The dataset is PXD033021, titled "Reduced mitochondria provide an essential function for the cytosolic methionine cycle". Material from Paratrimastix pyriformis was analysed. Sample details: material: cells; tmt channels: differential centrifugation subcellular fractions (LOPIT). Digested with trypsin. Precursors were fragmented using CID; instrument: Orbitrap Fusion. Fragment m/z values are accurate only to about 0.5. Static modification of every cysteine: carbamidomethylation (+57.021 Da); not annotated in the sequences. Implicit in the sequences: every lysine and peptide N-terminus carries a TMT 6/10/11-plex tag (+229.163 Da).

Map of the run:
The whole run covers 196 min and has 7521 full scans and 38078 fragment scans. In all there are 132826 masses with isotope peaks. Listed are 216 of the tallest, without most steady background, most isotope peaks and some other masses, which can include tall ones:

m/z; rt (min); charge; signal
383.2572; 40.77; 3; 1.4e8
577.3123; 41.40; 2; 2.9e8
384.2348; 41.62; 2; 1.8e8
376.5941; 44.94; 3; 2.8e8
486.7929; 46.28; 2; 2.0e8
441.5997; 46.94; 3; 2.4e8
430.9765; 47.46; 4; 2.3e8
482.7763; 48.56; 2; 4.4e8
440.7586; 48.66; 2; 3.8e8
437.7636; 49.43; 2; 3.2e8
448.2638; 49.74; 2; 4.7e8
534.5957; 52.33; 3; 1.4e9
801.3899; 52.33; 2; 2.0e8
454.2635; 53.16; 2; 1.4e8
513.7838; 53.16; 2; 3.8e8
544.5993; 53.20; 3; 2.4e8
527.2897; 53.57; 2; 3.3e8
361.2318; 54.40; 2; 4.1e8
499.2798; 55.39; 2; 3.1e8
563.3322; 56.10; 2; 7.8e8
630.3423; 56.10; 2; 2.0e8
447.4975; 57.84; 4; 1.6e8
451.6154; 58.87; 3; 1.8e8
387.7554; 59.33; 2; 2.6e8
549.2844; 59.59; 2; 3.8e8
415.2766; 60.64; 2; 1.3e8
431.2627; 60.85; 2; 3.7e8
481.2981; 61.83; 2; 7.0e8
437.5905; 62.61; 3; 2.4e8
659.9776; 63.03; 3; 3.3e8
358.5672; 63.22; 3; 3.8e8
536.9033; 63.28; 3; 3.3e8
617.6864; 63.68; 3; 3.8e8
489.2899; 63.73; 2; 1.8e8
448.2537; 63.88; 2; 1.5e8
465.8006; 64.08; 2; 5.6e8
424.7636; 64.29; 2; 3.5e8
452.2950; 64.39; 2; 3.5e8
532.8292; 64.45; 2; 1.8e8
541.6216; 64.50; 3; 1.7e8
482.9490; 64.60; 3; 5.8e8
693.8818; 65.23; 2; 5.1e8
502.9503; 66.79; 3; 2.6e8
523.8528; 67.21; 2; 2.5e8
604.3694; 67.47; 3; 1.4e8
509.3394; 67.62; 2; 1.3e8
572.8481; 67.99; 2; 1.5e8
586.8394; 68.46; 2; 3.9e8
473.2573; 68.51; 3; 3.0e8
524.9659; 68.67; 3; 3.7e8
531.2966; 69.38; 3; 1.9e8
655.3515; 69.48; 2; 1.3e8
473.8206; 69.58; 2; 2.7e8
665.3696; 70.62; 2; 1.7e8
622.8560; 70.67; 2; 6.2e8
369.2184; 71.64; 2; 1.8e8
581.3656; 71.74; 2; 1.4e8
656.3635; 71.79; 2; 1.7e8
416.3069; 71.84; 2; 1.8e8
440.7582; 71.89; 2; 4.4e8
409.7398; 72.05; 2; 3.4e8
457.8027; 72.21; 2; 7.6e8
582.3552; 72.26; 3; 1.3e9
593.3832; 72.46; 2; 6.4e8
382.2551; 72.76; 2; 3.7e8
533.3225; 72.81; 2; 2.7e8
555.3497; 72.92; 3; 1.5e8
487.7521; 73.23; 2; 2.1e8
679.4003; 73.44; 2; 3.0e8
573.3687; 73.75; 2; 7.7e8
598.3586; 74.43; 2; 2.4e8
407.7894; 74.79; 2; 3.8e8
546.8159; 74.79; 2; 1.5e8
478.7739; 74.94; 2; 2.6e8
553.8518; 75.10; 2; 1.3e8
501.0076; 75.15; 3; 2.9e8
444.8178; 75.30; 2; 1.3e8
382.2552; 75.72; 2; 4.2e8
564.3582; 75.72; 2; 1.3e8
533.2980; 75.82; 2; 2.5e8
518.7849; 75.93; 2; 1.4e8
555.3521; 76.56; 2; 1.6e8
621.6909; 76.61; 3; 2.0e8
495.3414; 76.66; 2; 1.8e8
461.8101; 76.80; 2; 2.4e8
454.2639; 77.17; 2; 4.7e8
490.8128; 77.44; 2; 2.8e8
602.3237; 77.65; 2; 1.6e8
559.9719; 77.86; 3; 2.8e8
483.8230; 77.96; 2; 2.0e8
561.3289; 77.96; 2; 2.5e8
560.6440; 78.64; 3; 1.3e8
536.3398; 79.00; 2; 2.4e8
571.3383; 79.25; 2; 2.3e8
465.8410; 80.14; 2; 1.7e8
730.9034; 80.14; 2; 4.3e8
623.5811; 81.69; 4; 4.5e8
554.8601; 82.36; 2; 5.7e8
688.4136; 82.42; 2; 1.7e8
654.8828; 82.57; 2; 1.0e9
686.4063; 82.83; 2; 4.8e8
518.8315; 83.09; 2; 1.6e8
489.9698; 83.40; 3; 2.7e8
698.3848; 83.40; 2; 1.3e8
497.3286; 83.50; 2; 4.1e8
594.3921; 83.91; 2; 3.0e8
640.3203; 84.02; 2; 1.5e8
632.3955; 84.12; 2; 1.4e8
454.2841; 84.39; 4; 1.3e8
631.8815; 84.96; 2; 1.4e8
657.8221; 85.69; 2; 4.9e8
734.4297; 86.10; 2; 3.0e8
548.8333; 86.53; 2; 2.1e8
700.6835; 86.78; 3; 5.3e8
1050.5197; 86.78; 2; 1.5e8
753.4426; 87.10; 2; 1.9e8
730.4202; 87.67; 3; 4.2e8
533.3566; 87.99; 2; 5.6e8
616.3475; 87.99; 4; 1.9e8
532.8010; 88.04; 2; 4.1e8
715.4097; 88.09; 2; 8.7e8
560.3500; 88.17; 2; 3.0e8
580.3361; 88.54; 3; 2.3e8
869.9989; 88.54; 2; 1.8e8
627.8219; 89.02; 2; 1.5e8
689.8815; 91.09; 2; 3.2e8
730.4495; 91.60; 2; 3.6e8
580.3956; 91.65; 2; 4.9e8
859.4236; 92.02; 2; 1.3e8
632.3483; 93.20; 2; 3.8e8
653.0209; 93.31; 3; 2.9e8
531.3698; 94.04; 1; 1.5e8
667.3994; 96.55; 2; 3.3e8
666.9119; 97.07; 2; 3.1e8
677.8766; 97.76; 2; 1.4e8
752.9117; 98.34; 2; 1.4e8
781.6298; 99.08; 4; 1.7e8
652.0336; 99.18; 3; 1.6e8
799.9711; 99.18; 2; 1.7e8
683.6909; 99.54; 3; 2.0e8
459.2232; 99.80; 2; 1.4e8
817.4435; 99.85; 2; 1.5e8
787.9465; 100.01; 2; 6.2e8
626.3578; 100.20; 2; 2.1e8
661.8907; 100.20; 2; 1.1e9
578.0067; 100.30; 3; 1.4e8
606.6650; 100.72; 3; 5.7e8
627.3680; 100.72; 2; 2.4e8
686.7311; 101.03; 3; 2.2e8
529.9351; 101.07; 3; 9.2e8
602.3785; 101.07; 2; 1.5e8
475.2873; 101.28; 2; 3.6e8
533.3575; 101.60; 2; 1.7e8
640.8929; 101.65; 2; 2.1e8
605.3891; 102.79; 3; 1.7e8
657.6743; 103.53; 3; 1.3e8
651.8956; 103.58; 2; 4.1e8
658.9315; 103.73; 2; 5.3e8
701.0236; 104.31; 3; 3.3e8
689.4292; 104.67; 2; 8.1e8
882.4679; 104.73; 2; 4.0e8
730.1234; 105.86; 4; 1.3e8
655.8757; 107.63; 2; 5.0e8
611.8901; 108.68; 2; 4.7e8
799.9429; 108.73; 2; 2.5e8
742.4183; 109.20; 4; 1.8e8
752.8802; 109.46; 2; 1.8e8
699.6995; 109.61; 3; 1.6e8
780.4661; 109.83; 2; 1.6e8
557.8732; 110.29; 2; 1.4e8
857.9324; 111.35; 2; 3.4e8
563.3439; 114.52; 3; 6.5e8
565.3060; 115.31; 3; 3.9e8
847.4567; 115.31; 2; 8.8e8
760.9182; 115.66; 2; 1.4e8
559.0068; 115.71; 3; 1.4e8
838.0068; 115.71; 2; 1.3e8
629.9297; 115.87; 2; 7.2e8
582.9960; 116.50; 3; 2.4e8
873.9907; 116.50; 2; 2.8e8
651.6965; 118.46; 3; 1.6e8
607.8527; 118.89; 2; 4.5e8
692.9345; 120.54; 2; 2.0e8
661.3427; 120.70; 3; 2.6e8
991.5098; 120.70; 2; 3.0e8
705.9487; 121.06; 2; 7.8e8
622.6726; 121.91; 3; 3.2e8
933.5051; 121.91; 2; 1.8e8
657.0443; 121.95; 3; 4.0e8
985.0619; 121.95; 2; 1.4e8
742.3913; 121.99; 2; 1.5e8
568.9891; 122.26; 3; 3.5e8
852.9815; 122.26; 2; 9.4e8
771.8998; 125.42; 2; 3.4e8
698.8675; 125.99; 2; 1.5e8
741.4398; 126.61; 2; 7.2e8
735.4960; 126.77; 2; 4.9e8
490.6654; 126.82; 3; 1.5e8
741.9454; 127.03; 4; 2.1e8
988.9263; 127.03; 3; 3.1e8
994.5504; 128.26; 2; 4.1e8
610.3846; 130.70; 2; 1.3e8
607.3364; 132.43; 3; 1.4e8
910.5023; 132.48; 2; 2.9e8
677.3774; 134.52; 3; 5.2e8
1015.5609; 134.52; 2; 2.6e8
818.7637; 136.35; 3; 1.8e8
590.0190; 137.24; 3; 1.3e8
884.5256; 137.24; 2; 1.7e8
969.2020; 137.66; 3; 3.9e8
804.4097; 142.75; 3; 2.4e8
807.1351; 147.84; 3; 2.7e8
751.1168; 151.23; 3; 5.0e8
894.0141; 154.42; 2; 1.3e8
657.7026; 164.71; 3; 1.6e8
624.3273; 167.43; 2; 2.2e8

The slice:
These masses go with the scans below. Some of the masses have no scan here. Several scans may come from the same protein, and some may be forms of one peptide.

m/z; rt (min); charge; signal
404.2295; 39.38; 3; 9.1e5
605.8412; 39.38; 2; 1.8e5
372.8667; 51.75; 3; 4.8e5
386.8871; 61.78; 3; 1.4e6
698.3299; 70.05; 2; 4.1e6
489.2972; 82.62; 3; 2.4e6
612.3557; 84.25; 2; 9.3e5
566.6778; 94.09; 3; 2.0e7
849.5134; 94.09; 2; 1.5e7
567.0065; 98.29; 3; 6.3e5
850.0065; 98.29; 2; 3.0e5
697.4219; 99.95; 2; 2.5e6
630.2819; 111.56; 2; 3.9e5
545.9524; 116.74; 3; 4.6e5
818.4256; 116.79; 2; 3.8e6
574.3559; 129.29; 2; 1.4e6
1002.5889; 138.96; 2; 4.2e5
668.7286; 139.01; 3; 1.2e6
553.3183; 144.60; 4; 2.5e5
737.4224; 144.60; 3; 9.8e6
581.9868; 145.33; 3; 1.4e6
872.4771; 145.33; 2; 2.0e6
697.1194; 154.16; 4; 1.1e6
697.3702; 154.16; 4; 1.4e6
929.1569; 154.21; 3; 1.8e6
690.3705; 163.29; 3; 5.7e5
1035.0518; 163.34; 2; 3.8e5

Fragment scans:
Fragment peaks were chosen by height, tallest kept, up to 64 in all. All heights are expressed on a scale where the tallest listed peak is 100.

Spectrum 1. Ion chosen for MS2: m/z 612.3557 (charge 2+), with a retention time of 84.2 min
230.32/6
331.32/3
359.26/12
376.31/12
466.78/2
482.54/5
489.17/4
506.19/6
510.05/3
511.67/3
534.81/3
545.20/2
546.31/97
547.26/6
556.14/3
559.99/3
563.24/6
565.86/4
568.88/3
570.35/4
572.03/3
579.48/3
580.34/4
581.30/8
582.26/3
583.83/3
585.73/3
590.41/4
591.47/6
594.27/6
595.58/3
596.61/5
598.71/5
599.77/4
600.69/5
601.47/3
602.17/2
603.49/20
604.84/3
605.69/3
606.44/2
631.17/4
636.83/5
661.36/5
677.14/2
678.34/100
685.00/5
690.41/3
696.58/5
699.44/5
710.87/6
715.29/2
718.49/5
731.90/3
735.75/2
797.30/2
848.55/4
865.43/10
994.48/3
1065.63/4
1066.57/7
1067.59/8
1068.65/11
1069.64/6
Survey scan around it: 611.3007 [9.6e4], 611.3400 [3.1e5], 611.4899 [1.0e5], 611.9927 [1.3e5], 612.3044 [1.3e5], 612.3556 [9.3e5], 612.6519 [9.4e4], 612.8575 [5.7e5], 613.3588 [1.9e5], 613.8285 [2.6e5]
Labelled peaks: b1 at 359.26; y1 at 376.31; b2 at 506.19; b3-H2O at 545.20; y3 at 546.31; y3+i at 547.26; b3 at 563.24; precursor-H2O(2+) at 603.49; b4 at 678.34; y6 at 865.43
Peptide call: EFGN[Deamidated]GIK
Confidence: high

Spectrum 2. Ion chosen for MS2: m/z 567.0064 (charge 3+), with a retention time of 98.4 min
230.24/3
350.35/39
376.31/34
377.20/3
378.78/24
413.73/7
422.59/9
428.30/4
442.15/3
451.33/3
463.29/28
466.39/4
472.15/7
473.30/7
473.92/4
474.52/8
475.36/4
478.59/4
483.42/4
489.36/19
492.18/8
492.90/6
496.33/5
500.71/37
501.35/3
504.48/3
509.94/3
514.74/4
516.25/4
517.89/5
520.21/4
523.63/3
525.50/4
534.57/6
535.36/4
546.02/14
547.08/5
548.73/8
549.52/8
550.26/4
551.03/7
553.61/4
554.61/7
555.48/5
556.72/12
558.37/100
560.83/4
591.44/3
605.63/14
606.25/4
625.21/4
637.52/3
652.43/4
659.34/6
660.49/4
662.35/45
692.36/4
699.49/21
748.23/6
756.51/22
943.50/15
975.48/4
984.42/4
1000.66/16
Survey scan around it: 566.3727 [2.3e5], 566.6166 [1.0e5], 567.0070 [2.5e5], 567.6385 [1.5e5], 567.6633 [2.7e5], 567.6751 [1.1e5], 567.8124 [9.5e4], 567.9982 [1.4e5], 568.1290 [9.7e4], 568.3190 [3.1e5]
Labelled peaks: y4(2+) at 350.35; y1 at 376.31; y1+i at 377.20; y5(2+) at 378.78; b6(2+) at 422.59; y6(2+) at 428.30; b7-H2O(2+) at 463.29; y2 at 489.36; b8(2+) at 500.71; b10(2+) at 605.63; b11(2+) at 662.35; y4 at 699.49; y5 at 756.51; b7 at 943.50; b8 at 1000.66
Peptide call: SPQ[Deamidated]EATVGPILK
Confidence: fairly high

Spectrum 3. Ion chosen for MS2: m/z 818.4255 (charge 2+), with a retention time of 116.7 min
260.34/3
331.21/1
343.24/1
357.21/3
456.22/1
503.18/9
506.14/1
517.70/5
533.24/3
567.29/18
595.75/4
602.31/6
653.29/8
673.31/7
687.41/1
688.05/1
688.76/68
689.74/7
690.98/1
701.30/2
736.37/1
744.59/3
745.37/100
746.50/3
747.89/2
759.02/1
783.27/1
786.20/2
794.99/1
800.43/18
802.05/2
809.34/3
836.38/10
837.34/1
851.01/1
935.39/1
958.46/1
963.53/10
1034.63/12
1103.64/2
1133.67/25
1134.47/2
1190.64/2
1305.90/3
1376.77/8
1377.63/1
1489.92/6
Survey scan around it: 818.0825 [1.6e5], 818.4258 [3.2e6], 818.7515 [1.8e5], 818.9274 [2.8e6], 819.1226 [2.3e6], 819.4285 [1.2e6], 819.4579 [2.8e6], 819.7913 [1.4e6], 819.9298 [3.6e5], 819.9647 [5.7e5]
Labelled peaks: y2 at 260.34; y5 at 503.18; b3 at 533.24; b5 at 701.30; b6 at 800.43; precursor-H2O(2+) at 809.34; y8 at 836.38; y8+i at 837.34; b7 at 963.53; b8 at 1034.63; b9 at 1133.67; b9+i at 1134.47; b10 at 1190.64; b12 at 1376.77; b12+i at 1377.63; b13 at 1489.92
Peptide call: TSDPAVYAVGDAIQ
Confidence: high

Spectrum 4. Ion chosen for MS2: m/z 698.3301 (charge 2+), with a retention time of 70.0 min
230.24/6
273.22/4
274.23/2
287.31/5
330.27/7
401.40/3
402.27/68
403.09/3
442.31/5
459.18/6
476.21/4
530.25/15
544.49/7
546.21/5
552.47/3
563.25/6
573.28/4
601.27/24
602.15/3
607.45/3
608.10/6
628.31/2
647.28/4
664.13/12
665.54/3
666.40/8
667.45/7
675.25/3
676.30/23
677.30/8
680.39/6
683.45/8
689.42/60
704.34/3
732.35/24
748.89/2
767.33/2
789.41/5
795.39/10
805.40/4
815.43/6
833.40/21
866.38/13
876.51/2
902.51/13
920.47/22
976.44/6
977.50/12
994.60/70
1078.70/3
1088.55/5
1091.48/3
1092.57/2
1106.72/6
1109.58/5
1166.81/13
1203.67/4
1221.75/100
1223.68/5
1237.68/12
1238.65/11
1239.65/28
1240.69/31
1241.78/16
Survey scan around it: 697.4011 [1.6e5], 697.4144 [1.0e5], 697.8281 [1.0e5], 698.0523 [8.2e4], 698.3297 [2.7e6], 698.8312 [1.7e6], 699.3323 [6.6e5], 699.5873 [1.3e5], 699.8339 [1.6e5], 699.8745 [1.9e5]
Labelled peaks: y2-NH3 at 273.22; b1 at 287.31; b2 at 402.27; b2+i at 403.09; y3-NH3 at 459.18; y3 at 476.21; b3 at 530.25; y4 at 563.25; a4 at 573.28; b4 at 601.27; b4+i at 602.15; y5-NH3 at 647.28; y5 at 664.13; precursor-H2O(2+) at 689.42; a5 at 704.34; b5 at 732.35; y6 at 795.39; a6 at 805.40; b6-H2O at 815.43; b6 at 833.40; y7 at 866.38; b7-H2O at 902.51; b7 at 920.47; y8-H2O at 976.44; y8-NH3 at 977.50; y8 at 994.60; b8-H2O at 1088.55; y9-H2O at 1091.48; y9-H2O+i at 1092.57; y9 at 1109.58; b9-H2O at 1203.67
Peptide call: GDQAMTSWDR
Confidence: high

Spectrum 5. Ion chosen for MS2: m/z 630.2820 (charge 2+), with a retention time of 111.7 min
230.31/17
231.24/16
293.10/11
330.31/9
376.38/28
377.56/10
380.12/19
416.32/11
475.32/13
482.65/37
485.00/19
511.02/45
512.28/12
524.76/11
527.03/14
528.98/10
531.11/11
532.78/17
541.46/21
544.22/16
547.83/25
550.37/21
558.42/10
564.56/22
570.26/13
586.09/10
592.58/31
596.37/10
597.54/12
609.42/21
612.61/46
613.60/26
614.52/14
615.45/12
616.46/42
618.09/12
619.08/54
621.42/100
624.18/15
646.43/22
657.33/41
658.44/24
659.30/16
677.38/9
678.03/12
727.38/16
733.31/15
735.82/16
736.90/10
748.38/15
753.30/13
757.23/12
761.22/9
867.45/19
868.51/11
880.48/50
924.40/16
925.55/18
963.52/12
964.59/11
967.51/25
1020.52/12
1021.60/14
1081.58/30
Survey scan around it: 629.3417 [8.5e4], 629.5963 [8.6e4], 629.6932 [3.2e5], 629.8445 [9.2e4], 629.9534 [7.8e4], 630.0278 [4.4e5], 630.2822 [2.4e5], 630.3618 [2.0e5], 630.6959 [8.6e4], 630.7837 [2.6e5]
Labelled peaks: y2 at 293.10; y3 at 380.12; precursor-H2O(2+) at 621.42; b4 at 646.43; b5 at 733.31; y6 at 761.22; b6 at 880.48; b7 at 967.51; b8 at 1081.58
Peptide call: GPDFSFSNC
Confidence: high

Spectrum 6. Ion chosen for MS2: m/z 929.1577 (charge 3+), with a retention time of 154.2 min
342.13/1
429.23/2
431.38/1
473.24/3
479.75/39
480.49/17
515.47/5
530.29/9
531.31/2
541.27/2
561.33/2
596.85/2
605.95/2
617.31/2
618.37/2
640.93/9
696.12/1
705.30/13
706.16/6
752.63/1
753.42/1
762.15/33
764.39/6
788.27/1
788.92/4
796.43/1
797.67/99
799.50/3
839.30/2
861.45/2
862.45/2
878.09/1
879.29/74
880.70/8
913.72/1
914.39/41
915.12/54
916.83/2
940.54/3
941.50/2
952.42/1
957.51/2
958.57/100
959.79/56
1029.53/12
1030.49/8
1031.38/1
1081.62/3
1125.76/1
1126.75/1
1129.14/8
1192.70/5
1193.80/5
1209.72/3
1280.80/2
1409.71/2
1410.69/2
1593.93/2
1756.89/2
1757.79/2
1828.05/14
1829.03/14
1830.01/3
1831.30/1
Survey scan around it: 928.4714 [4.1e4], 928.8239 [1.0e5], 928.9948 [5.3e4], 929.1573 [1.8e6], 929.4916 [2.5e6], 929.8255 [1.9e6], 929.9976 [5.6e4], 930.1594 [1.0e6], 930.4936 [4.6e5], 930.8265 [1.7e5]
Labelled peaks: y2 at 473.24; y7(2+) at 479.75; y8(2+) at 515.47; y3 at 530.29; y3+i at 531.31; b7(2+) at 541.27; b3 at 561.33; y4 at 617.31; b9(2+) at 640.93; b10(2+) at 705.30; b11(2+) at 762.15; y5 at 764.39; b12(2+) at 797.67; y6 at 861.45; b13(2+) at 879.29; b14(2+) at 914.39; y7-H2O at 940.54; y7-H2O+i at 941.50; y7 at 958.57; y8 at 1029.53; y8+i at 1030.49; b7 at 1081.62; y9 at 1192.70; y9+i at 1193.80; b8 at 1209.72; b10 at 1409.71; b13 at 1756.89; b13+i at 1757.79; b14 at 1828.05; b14+i at 1829.03
Peptide call: MTVYDLEQAELAYAPPFSGPK
Confidence: high

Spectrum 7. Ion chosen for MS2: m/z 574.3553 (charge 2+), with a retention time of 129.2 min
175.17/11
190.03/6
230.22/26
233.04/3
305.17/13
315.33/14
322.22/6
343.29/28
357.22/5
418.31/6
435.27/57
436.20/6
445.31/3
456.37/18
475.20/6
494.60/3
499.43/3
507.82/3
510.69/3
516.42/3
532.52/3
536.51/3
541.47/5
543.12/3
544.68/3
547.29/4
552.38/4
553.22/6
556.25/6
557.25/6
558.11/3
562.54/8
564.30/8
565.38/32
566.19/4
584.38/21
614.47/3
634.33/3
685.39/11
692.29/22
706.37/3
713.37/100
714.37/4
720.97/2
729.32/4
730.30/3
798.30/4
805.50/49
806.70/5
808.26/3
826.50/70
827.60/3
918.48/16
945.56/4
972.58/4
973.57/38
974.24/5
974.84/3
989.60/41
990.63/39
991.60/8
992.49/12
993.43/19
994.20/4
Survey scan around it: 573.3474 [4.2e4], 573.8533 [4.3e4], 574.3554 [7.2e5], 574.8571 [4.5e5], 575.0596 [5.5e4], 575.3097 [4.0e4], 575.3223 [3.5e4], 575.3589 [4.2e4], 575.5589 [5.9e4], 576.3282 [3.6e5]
Labelled peaks: y1 at 175.17; y2-NH3 at 305.17; a1 at 315.33; y2 at 322.22; b1 at 343.29; y3-NH3 at 418.31; y3 at 435.27; y3+i at 436.20; b2 at 456.37; y4-NH3 at 547.29; y4 at 564.30; precursor-H2O(2+) at 565.38; b3 at 584.38; a4 at 685.39; y5 at 692.29; b4 at 713.37; b4+i at 714.37; y6 at 805.50; y6+i at 806.70; b5 at 826.50; b5+i at 827.60; a6 at 945.56; b6 at 973.57
Peptide call: LLQELFR
Confidence: high

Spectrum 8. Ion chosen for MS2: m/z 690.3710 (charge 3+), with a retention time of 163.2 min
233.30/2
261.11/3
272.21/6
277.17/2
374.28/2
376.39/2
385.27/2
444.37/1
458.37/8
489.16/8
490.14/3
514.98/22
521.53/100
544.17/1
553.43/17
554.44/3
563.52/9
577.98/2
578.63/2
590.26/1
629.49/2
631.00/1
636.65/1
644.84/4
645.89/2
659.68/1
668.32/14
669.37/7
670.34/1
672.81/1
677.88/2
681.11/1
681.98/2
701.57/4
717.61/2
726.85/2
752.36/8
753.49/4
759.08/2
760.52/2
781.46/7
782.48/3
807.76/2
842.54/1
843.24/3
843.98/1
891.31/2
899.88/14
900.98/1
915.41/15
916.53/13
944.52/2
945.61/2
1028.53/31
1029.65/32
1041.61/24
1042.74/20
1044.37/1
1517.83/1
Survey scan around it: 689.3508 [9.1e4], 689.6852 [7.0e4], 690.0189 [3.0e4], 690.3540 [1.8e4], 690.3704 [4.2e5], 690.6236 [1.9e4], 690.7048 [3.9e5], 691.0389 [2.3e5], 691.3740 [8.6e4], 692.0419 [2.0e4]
Labelled peaks: y2 at 272.21; b5(2+) at 458.37; b6(2+) at 514.98; y9(2+) at 521.53; y5 at 553.43; b7(2+) at 563.52; b8(2+) at 644.84; y6 at 668.32; y6+i at 669.37; b9(2+) at 701.57; b4 at 752.36; b4+i at 753.49; b10(2+) at 759.08; y7 at 781.46; y7+i at 782.48; b12(2+) at 843.24; b13(2+) at 899.88; b5 at 915.41; y8 at 944.52; b6 at 1028.53; y9 at 1041.61; y9+i at 1042.74
Peptide call: YPFDYLPYLDPALPR
Confidence: high

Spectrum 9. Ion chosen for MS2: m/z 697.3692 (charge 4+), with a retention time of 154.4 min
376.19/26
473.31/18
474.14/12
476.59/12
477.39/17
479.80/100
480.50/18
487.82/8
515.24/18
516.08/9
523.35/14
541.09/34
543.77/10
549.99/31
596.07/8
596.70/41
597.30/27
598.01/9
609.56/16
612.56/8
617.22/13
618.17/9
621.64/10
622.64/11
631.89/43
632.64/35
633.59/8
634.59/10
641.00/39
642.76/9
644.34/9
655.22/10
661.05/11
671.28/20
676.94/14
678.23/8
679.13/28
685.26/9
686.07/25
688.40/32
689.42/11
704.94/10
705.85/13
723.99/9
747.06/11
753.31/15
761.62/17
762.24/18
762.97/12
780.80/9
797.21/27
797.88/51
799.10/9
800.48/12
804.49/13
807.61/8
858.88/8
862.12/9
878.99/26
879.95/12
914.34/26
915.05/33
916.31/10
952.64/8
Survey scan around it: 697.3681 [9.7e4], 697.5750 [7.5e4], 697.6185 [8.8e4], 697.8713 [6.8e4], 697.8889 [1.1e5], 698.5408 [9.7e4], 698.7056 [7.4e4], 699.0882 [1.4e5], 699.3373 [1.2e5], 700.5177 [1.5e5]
Labelled peaks: y1 at 376.19; y2 at 473.31; y7(2+) at 479.80; y4 at 617.22; y10(2+) at 632.64; b9(2+) at 641.00; b11(2+) at 762.24; b12(2+) at 797.88; b13(2+) at 878.99; b6 at 952.64
Peptide call: MTVYDLEQAELAYAPPFSGPK via the M+1 peak
Confidence: high

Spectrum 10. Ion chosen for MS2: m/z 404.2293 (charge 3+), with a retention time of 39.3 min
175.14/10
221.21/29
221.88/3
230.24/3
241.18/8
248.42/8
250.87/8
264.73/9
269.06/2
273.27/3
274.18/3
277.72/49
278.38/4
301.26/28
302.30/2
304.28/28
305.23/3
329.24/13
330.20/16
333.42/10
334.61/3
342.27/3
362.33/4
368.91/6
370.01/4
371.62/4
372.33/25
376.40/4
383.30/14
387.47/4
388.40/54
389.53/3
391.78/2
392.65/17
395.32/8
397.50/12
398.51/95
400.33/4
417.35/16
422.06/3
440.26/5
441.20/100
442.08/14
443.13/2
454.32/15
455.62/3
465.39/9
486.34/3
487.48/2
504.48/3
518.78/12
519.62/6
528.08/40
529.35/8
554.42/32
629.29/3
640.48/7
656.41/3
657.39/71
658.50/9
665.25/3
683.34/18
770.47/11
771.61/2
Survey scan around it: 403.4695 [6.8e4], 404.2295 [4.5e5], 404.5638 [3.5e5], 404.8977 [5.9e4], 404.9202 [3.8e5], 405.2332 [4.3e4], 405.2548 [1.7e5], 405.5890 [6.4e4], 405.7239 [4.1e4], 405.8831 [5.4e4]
Labelled peaks: y1 at 175.14; y3(2+) at 221.21; b3(2+) at 264.73; a1 at 273.27; y4(2+) at 277.72; b1 at 301.26; y2 or y7(3+) at 304.28; b4(2+) at 329.24; y5-H2O(2+) at 333.42; y5(2+) at 342.27; a2 at 372.33; precursor-H2O(3+) at 398.51; b2 at 400.33; y3 at 441.20; y3+i at 442.08; b6(2+) at 454.32; b7(2+) at 518.78; y4 at 554.42; b4 at 657.39; b4+i at 658.50; y5 at 683.34; b5 at 770.47; b5+i at 771.61
Peptide call: AVQELHER
Confidence: high

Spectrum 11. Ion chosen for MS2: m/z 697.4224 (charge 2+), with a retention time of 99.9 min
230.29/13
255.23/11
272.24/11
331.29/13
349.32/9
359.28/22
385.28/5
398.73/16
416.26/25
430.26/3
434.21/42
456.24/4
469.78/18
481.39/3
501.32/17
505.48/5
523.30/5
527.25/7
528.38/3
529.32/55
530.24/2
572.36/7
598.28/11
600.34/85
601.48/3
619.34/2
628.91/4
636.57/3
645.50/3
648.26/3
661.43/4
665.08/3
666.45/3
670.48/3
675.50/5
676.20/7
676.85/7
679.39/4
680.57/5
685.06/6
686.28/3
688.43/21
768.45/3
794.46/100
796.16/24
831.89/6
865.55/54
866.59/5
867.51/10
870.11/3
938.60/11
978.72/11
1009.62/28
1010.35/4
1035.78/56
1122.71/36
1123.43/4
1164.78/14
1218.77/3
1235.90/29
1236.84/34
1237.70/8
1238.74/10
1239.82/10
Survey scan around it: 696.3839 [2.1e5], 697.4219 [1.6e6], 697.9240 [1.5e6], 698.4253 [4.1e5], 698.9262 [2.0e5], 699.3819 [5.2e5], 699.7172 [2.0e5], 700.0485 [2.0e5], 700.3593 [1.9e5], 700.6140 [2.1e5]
Labelled peaks: y2 at 272.24; a1 at 331.29; y7(2+) at 349.32; b1 at 359.28; y3 at 385.28; b2 at 416.26; y4 at 456.24; a3 at 501.32; y5 at 527.25; b3 at 529.32; b3+i at 530.24; a4 at 572.36; y6 at 598.28; b4 at 600.34; b4+i at 601.48; b5-H2O at 679.39; precursor-H2O(2+) at 688.43; y8 at 794.46; y9 at 865.55; y9+i at 866.59; b7 at 867.51; b8 at 938.60; y10 at 978.72; b9 at 1009.62; y11 at 1035.78; b10 at 1122.71
Peptide call: EGLAPVAAAIPR
Confidence: high

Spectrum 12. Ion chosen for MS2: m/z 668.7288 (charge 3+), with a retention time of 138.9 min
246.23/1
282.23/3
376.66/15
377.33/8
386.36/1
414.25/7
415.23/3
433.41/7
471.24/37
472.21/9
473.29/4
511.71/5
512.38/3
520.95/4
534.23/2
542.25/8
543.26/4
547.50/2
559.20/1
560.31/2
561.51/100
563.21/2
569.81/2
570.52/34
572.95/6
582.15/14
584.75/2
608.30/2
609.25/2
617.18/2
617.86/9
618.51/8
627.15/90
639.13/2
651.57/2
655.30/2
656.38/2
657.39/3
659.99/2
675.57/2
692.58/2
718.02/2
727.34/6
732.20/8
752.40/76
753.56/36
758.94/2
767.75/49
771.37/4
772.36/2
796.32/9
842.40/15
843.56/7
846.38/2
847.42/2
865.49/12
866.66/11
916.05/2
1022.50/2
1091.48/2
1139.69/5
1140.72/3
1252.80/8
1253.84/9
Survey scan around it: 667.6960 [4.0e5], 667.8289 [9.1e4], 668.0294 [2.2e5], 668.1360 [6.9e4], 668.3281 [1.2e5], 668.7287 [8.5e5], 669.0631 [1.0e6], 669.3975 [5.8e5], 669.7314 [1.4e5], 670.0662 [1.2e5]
Labelled peaks: y8(2+) at 376.66; y4 at 414.25; y4+i at 415.23; y9(2+) at 433.41; y5 at 471.24; y5+i at 472.21; y6 at 542.25; b9-H2O(2+) at 561.51; b9(2+) at 570.52; y12-H2O(2+) at 572.95; y12(2+) at 582.15; y13-H2O(2+) at 608.30; y13(2+) or b10-H2O(2+) at 617.86; b10(2+) at 627.15; y7 at 655.30; y8 at 752.40; y8+i at 753.56; b13(2+) at 767.75; b5 at 771.37; b5+i at 772.36; b14(2+) at 796.32; b6 at 842.40; b6+i at 843.56; y9 at 865.49; b8-H2O at 1022.50; b9 at 1139.69; b9+i at 1140.72; b10 at 1252.80
Peptide call: DVVLDAPTVLPLAGPAAR
Confidence: high

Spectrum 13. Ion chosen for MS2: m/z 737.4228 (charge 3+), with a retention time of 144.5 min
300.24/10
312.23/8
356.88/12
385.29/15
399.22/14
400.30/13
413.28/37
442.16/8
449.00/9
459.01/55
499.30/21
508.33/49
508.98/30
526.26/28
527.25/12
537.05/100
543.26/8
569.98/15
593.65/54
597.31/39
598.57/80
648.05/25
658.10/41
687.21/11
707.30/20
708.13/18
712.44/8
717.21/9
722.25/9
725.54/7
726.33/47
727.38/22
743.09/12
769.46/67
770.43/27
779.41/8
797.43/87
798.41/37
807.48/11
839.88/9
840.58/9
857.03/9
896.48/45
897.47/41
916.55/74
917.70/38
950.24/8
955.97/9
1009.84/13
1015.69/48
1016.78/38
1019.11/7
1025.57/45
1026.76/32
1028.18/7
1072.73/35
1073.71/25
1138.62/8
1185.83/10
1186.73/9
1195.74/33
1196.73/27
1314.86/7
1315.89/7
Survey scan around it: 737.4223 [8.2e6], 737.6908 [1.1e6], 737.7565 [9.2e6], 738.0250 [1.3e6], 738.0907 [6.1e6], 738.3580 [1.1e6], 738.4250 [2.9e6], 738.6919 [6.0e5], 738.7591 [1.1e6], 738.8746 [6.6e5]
Labelled peaks: y2 at 312.23; b6(2+) at 356.88; b7(2+) at 385.29; y7(2+) or y11(3+) at 399.22; y3 at 413.28; y8(2+) at 449.00; b3 at 499.30; y4-H2O or b9(2+) at 508.33; y4 at 526.26; y4+i at 527.25; b10(2+) at 537.05; y10(2+) at 569.98; b11(2+) at 593.65; y5 at 597.31; y11(2+) or b4 at 598.57; y12(2+) at 648.05; b12(2+) at 658.10; b13(2+) at 707.30; b6 at 712.44; y6 at 726.33; y6+i at 727.38; b14(2+) at 743.09; b7 at 769.46; b7+i at 770.43; y7-H2O at 779.41; y7 at 797.43; y7+i at 798.41; y8 at 896.48; b8 at 916.55; b8+i at 917.70; b18(2+) at 950.24; y19(2+) at 955.97; b19-H2O(2+) at 1009.84; b9 at 1015.69; b9+i at 1016.78; y9 at 1025.57; y9+i at 1026.76; b10 at 1072.73; b10+i at 1073.71; y10 at 1138.62; b11 at 1185.83; b11+i at 1186.73; y11 at 1195.74; y11+i at 1196.73; b12 at 1314.86; b12+i at 1315.89
Peptide call: AVVVGGGFVGLEVAEALTHR
Confidence: high

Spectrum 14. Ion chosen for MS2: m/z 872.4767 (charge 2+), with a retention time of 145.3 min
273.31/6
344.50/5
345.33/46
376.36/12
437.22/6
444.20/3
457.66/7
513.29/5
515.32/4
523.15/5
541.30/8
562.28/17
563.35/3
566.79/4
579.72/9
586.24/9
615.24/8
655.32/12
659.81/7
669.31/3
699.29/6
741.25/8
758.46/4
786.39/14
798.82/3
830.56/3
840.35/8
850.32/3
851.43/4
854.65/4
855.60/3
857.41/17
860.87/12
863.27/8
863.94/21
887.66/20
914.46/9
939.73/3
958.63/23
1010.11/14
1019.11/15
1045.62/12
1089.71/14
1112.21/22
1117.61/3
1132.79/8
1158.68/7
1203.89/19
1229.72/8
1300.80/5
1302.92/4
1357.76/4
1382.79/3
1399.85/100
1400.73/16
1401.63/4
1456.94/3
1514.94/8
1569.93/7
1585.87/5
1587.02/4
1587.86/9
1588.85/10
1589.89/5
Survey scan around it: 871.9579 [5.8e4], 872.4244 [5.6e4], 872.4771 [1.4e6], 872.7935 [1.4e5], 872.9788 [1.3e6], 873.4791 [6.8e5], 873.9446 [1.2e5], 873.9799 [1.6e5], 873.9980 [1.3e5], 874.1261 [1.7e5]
Labelled peaks: b1 at 345.33; a3 at 513.29; y5 at 515.32; b3 at 541.30; y6 at 586.24; b4 at 655.32; a5 at 758.46; b5 at 786.39; y8 at 830.56; b6-NH3 at 840.35; b6 at 857.41; y9 at 887.66; b7 at 914.46; y10 at 958.63; b8 at 1045.62; y11 at 1089.71; b9 at 1158.68; y12 at 1203.89; b10 at 1229.72; b11 at 1300.80; y13 at 1302.92; b12 at 1357.76; y14-NH3 at 1382.79; y14 at 1399.85; y14+i at 1400.73; b13 at 1456.94; b14 at 1569.93
Peptide call: DPVNMAGMLAAGVLR
Confidence: high

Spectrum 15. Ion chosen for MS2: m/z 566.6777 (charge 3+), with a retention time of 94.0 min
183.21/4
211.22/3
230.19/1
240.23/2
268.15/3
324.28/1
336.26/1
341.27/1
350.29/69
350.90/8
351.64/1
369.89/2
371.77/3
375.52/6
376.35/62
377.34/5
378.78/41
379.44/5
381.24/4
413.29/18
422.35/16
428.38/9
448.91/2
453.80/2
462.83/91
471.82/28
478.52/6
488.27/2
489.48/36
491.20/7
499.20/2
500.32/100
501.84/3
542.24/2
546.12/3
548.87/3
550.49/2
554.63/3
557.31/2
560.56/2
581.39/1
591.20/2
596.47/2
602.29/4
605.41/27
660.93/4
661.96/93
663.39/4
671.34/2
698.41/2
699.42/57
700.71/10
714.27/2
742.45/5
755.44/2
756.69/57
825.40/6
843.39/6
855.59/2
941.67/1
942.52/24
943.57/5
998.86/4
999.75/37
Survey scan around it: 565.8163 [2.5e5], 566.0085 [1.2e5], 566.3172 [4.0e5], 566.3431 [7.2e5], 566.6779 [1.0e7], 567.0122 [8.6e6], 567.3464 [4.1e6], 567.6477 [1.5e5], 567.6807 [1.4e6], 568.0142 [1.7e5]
Against scan 2, this peptide measures about 0.99 Da lighter. Recurring here: scan 2's b11(2+), y1, y2, y4, y4(2+), y5, y5(2+) and y6(2+).
Labelled peaks: y4(2+) at 350.29; y1 at 376.35; y1+i at 377.34; y5(2+) at 378.78; b6-H2O(2+) at 413.29; b6(2+) at 422.35; y6(2+) at 428.38; b7-H2O(2+) at 462.83; b7(2+) at 471.82; y2 at 489.48; b8(2+) at 500.32; b9(2+) at 548.87; b10(2+) at 605.41; b11(2+) at 661.96; b4 at 671.34; y4 at 699.42; b5 at 742.45; y5 at 756.69; b6 at 843.39; b7 at 942.52; b7+i at 943.57; b8 at 999.75
Peptide call: SPQEATVGPILK
Confidence: high

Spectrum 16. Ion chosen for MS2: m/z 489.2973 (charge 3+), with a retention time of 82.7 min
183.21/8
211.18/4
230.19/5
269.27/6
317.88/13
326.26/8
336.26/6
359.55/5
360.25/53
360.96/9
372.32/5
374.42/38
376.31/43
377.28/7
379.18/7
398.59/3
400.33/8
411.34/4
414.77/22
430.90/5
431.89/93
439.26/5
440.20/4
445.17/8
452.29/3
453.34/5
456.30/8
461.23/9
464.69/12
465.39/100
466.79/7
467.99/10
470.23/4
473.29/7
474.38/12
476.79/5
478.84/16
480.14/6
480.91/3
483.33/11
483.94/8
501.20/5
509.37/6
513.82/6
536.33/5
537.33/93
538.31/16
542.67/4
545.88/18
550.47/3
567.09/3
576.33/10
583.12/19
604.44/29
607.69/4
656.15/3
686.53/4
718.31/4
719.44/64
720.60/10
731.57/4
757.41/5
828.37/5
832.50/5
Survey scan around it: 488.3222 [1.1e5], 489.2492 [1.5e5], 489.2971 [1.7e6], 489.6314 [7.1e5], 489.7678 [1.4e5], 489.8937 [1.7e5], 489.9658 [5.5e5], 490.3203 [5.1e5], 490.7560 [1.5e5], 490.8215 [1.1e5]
Labelled peaks: b4(2+) at 317.88; y4(2+) at 360.25; a2 at 372.32; b5(2+) at 374.42; y1 at 376.31; y1+i at 377.28; b2 at 400.33; b6(2+) at 431.89; y6(2+) at 465.39; y2-H2O at 473.29; y2-NH3 at 474.38; precursor-H2O(3+) at 483.33; a3 at 509.37; b3 at 537.33; b3+i at 538.31; b8(2+) at 545.88; y3 at 604.44; y4 at 719.44; y4+i at 720.60; y5 at 832.50
Peptide call: GLHPLDIDK
Confidence: high

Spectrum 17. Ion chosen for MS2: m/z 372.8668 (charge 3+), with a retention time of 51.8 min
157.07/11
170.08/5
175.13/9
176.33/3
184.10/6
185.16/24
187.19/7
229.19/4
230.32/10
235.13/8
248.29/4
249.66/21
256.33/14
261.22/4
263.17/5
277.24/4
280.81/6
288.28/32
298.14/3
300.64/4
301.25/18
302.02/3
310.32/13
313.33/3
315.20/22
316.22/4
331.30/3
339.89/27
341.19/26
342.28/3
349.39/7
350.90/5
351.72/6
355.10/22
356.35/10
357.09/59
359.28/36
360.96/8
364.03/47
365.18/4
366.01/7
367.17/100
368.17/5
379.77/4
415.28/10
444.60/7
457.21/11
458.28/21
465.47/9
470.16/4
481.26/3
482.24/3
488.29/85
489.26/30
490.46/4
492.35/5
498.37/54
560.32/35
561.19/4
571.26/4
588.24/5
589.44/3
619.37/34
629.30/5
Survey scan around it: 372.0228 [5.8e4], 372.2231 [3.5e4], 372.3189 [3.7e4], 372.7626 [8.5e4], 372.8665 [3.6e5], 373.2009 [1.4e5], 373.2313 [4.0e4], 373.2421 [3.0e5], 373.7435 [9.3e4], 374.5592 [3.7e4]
Labelled peaks: y1-H2O at 157.07; y1 at 175.13; b2(2+) at 249.66; y2 at 288.28; y5-H2O(2+) at 301.25; y5(2+) at 310.32; b3(2+) at 315.20; y3-H2O at 341.19; y3 at 359.28; b5(2+) at 415.28; y4 at 488.29; y4+i at 489.26; b2 at 498.37; y5 at 619.37; b3 at 629.30
Peptide call: HMMEALR
Confidence: high

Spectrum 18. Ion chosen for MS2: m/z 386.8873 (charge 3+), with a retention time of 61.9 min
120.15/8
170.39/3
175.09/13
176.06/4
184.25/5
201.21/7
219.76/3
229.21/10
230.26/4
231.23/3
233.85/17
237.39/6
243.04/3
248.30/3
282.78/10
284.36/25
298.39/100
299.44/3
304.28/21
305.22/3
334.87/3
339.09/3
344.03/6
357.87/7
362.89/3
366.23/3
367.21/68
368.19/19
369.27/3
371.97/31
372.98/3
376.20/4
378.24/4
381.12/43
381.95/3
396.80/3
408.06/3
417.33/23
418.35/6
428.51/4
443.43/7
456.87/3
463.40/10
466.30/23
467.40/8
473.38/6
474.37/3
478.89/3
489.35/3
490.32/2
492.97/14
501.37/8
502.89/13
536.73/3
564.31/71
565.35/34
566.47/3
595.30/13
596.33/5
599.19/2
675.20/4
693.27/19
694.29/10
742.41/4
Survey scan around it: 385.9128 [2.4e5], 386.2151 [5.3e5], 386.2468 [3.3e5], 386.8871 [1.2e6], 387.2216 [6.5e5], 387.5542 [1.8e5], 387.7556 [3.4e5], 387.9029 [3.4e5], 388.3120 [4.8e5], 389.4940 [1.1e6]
Labelled peaks: imm(F) at 120.15; y1 at 175.09; b2(2+) at 233.85; y4(2+) at 282.78; b3(2+) at 298.39; y2 at 304.28; b1 at 367.21; b1+i at 368.19; b4(2+) at 371.97; precursor-H2O(3+) at 381.12; y6(2+) at 396.80; y3 at 417.33; y3+i at 418.35; b2 at 466.30; b2+i at 467.40; b6(2+) at 492.97; y4 at 564.31; y4+i at 565.35; b3 at 595.30; b3+i at 596.33; y5 at 693.27; y5+i at 694.29; b4 at 742.41
Peptide call: HVEFLER
Confidence: high

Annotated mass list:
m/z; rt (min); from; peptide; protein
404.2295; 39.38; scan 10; AVQELHER; Inositol 1 (A0ABQ8UZI5)
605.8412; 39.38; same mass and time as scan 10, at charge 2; AVQELHER; Inositol 1 (A0ABQ8UZI5)
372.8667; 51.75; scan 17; HMMEALR; Inositol 1 (A0ABQ8UZI5)
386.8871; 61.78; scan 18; HVEFLER; Inositol 1 (A0ABQ8UZI5)
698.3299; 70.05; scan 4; GDQAMTSWDR; Coenzyme A disulfide reductase (A0ABQ8U5N0)
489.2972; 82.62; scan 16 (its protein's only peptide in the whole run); GLHPLDIDK; MCM OB domain-containing protein (A0ABQ8UVM3) (rests on one peptide)
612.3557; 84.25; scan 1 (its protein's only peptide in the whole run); EFGN[Deamidated]GIK; Aminoacyl-histidine dipeptidase (A0ABQ8UAY5) (rests on one peptide)
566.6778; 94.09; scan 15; SPQEATVGPILK; Coenzyme A disulfide reductase (A0ABQ8U5N0)
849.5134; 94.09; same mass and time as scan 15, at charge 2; SPQEATVGPILK; Coenzyme A disulfide reductase (A0ABQ8U5N0)
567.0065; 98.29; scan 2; SPQ[Deamidated]EATVGPILK; Coenzyme A disulfide reductase (A0ABQ8U5N0)
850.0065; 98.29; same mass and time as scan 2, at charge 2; SPQ[Deamidated]EATVGPILK; Coenzyme A disulfide reductase (A0ABQ8U5N0)
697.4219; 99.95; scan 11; EGLAPVAAAIPR; Inositol 1 (A0ABQ8UZI5)
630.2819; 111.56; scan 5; GPDFSFSNC; Coenzyme A disulfide reductase (A0ABQ8U5N0)
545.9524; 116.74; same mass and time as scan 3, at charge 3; TSDPAVYAVGDAIQ; Coenzyme A disulfide reductase (A0ABQ8U5N0)
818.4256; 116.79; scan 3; TSDPAVYAVGDAIQ; Coenzyme A disulfide reductase (A0ABQ8U5N0)
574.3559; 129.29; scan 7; LLQELFR; Inositol 1 (A0ABQ8UZI5)
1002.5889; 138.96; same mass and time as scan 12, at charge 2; DVVLDAPTVLPLAGPAAR; Coenzyme A disulfide reductase (A0ABQ8U5N0)
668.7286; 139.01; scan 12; DVVLDAPTVLPLAGPAAR; Coenzyme A disulfide reductase (A0ABQ8U5N0)
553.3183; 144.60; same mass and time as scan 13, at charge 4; AVVVGGGFVGLEVAEALTHR; Coenzyme A disulfide reductase (A0ABQ8U5N0)
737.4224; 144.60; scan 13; AVVVGGGFVGLEVAEALTHR; Coenzyme A disulfide reductase (A0ABQ8U5N0)
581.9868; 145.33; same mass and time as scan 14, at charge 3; DPVNMAGMLAAGVLR; Coenzyme A disulfide reductase (A0ABQ8U5N0)
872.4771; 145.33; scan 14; DPVNMAGMLAAGVLR; Coenzyme A disulfide reductase (A0ABQ8U5N0)
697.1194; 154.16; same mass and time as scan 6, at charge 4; MTVYDLEQAELAYAPPFSGPK; Coenzyme A disulfide reductase (A0ABQ8U5N0)
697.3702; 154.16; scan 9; MTVYDLEQAELAYAPPFSGPK via the M+1 peak; Coenzyme A disulfide reductase (A0ABQ8U5N0)
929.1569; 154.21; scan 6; MTVYDLEQAELAYAPPFSGPK; Coenzyme A disulfide reductase (A0ABQ8U5N0)
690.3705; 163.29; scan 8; YPFDYLPYLDPALPR; Inositol 1 (A0ABQ8UZI5)
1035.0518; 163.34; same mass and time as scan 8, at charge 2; YPFDYLPYLDPALPR; Inositol 1 (A0ABQ8UZI5)

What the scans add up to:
- Scans 2, 3, 4, 5, 6, 9, 12, 13, 14 and 15: 8 peptides of Coenzyme A disulfide reductase (PAPYR_10563, A0ABQ8U5N0). These scans cover residues 39-47, 156-175, 335-348, 351-368, 477-522 and 534-545 of its 647 residues.
- Scans 7, 8, 10, 11, 17 and 18: 6 peptides of Inositol 1 (PAPYR_211, A0ABQ8UZI5). These scans cover residues 580-591, 917-923, 1026-1032, 1796-1802, 1875-1889 and 3448-3455 of its 3476 residues.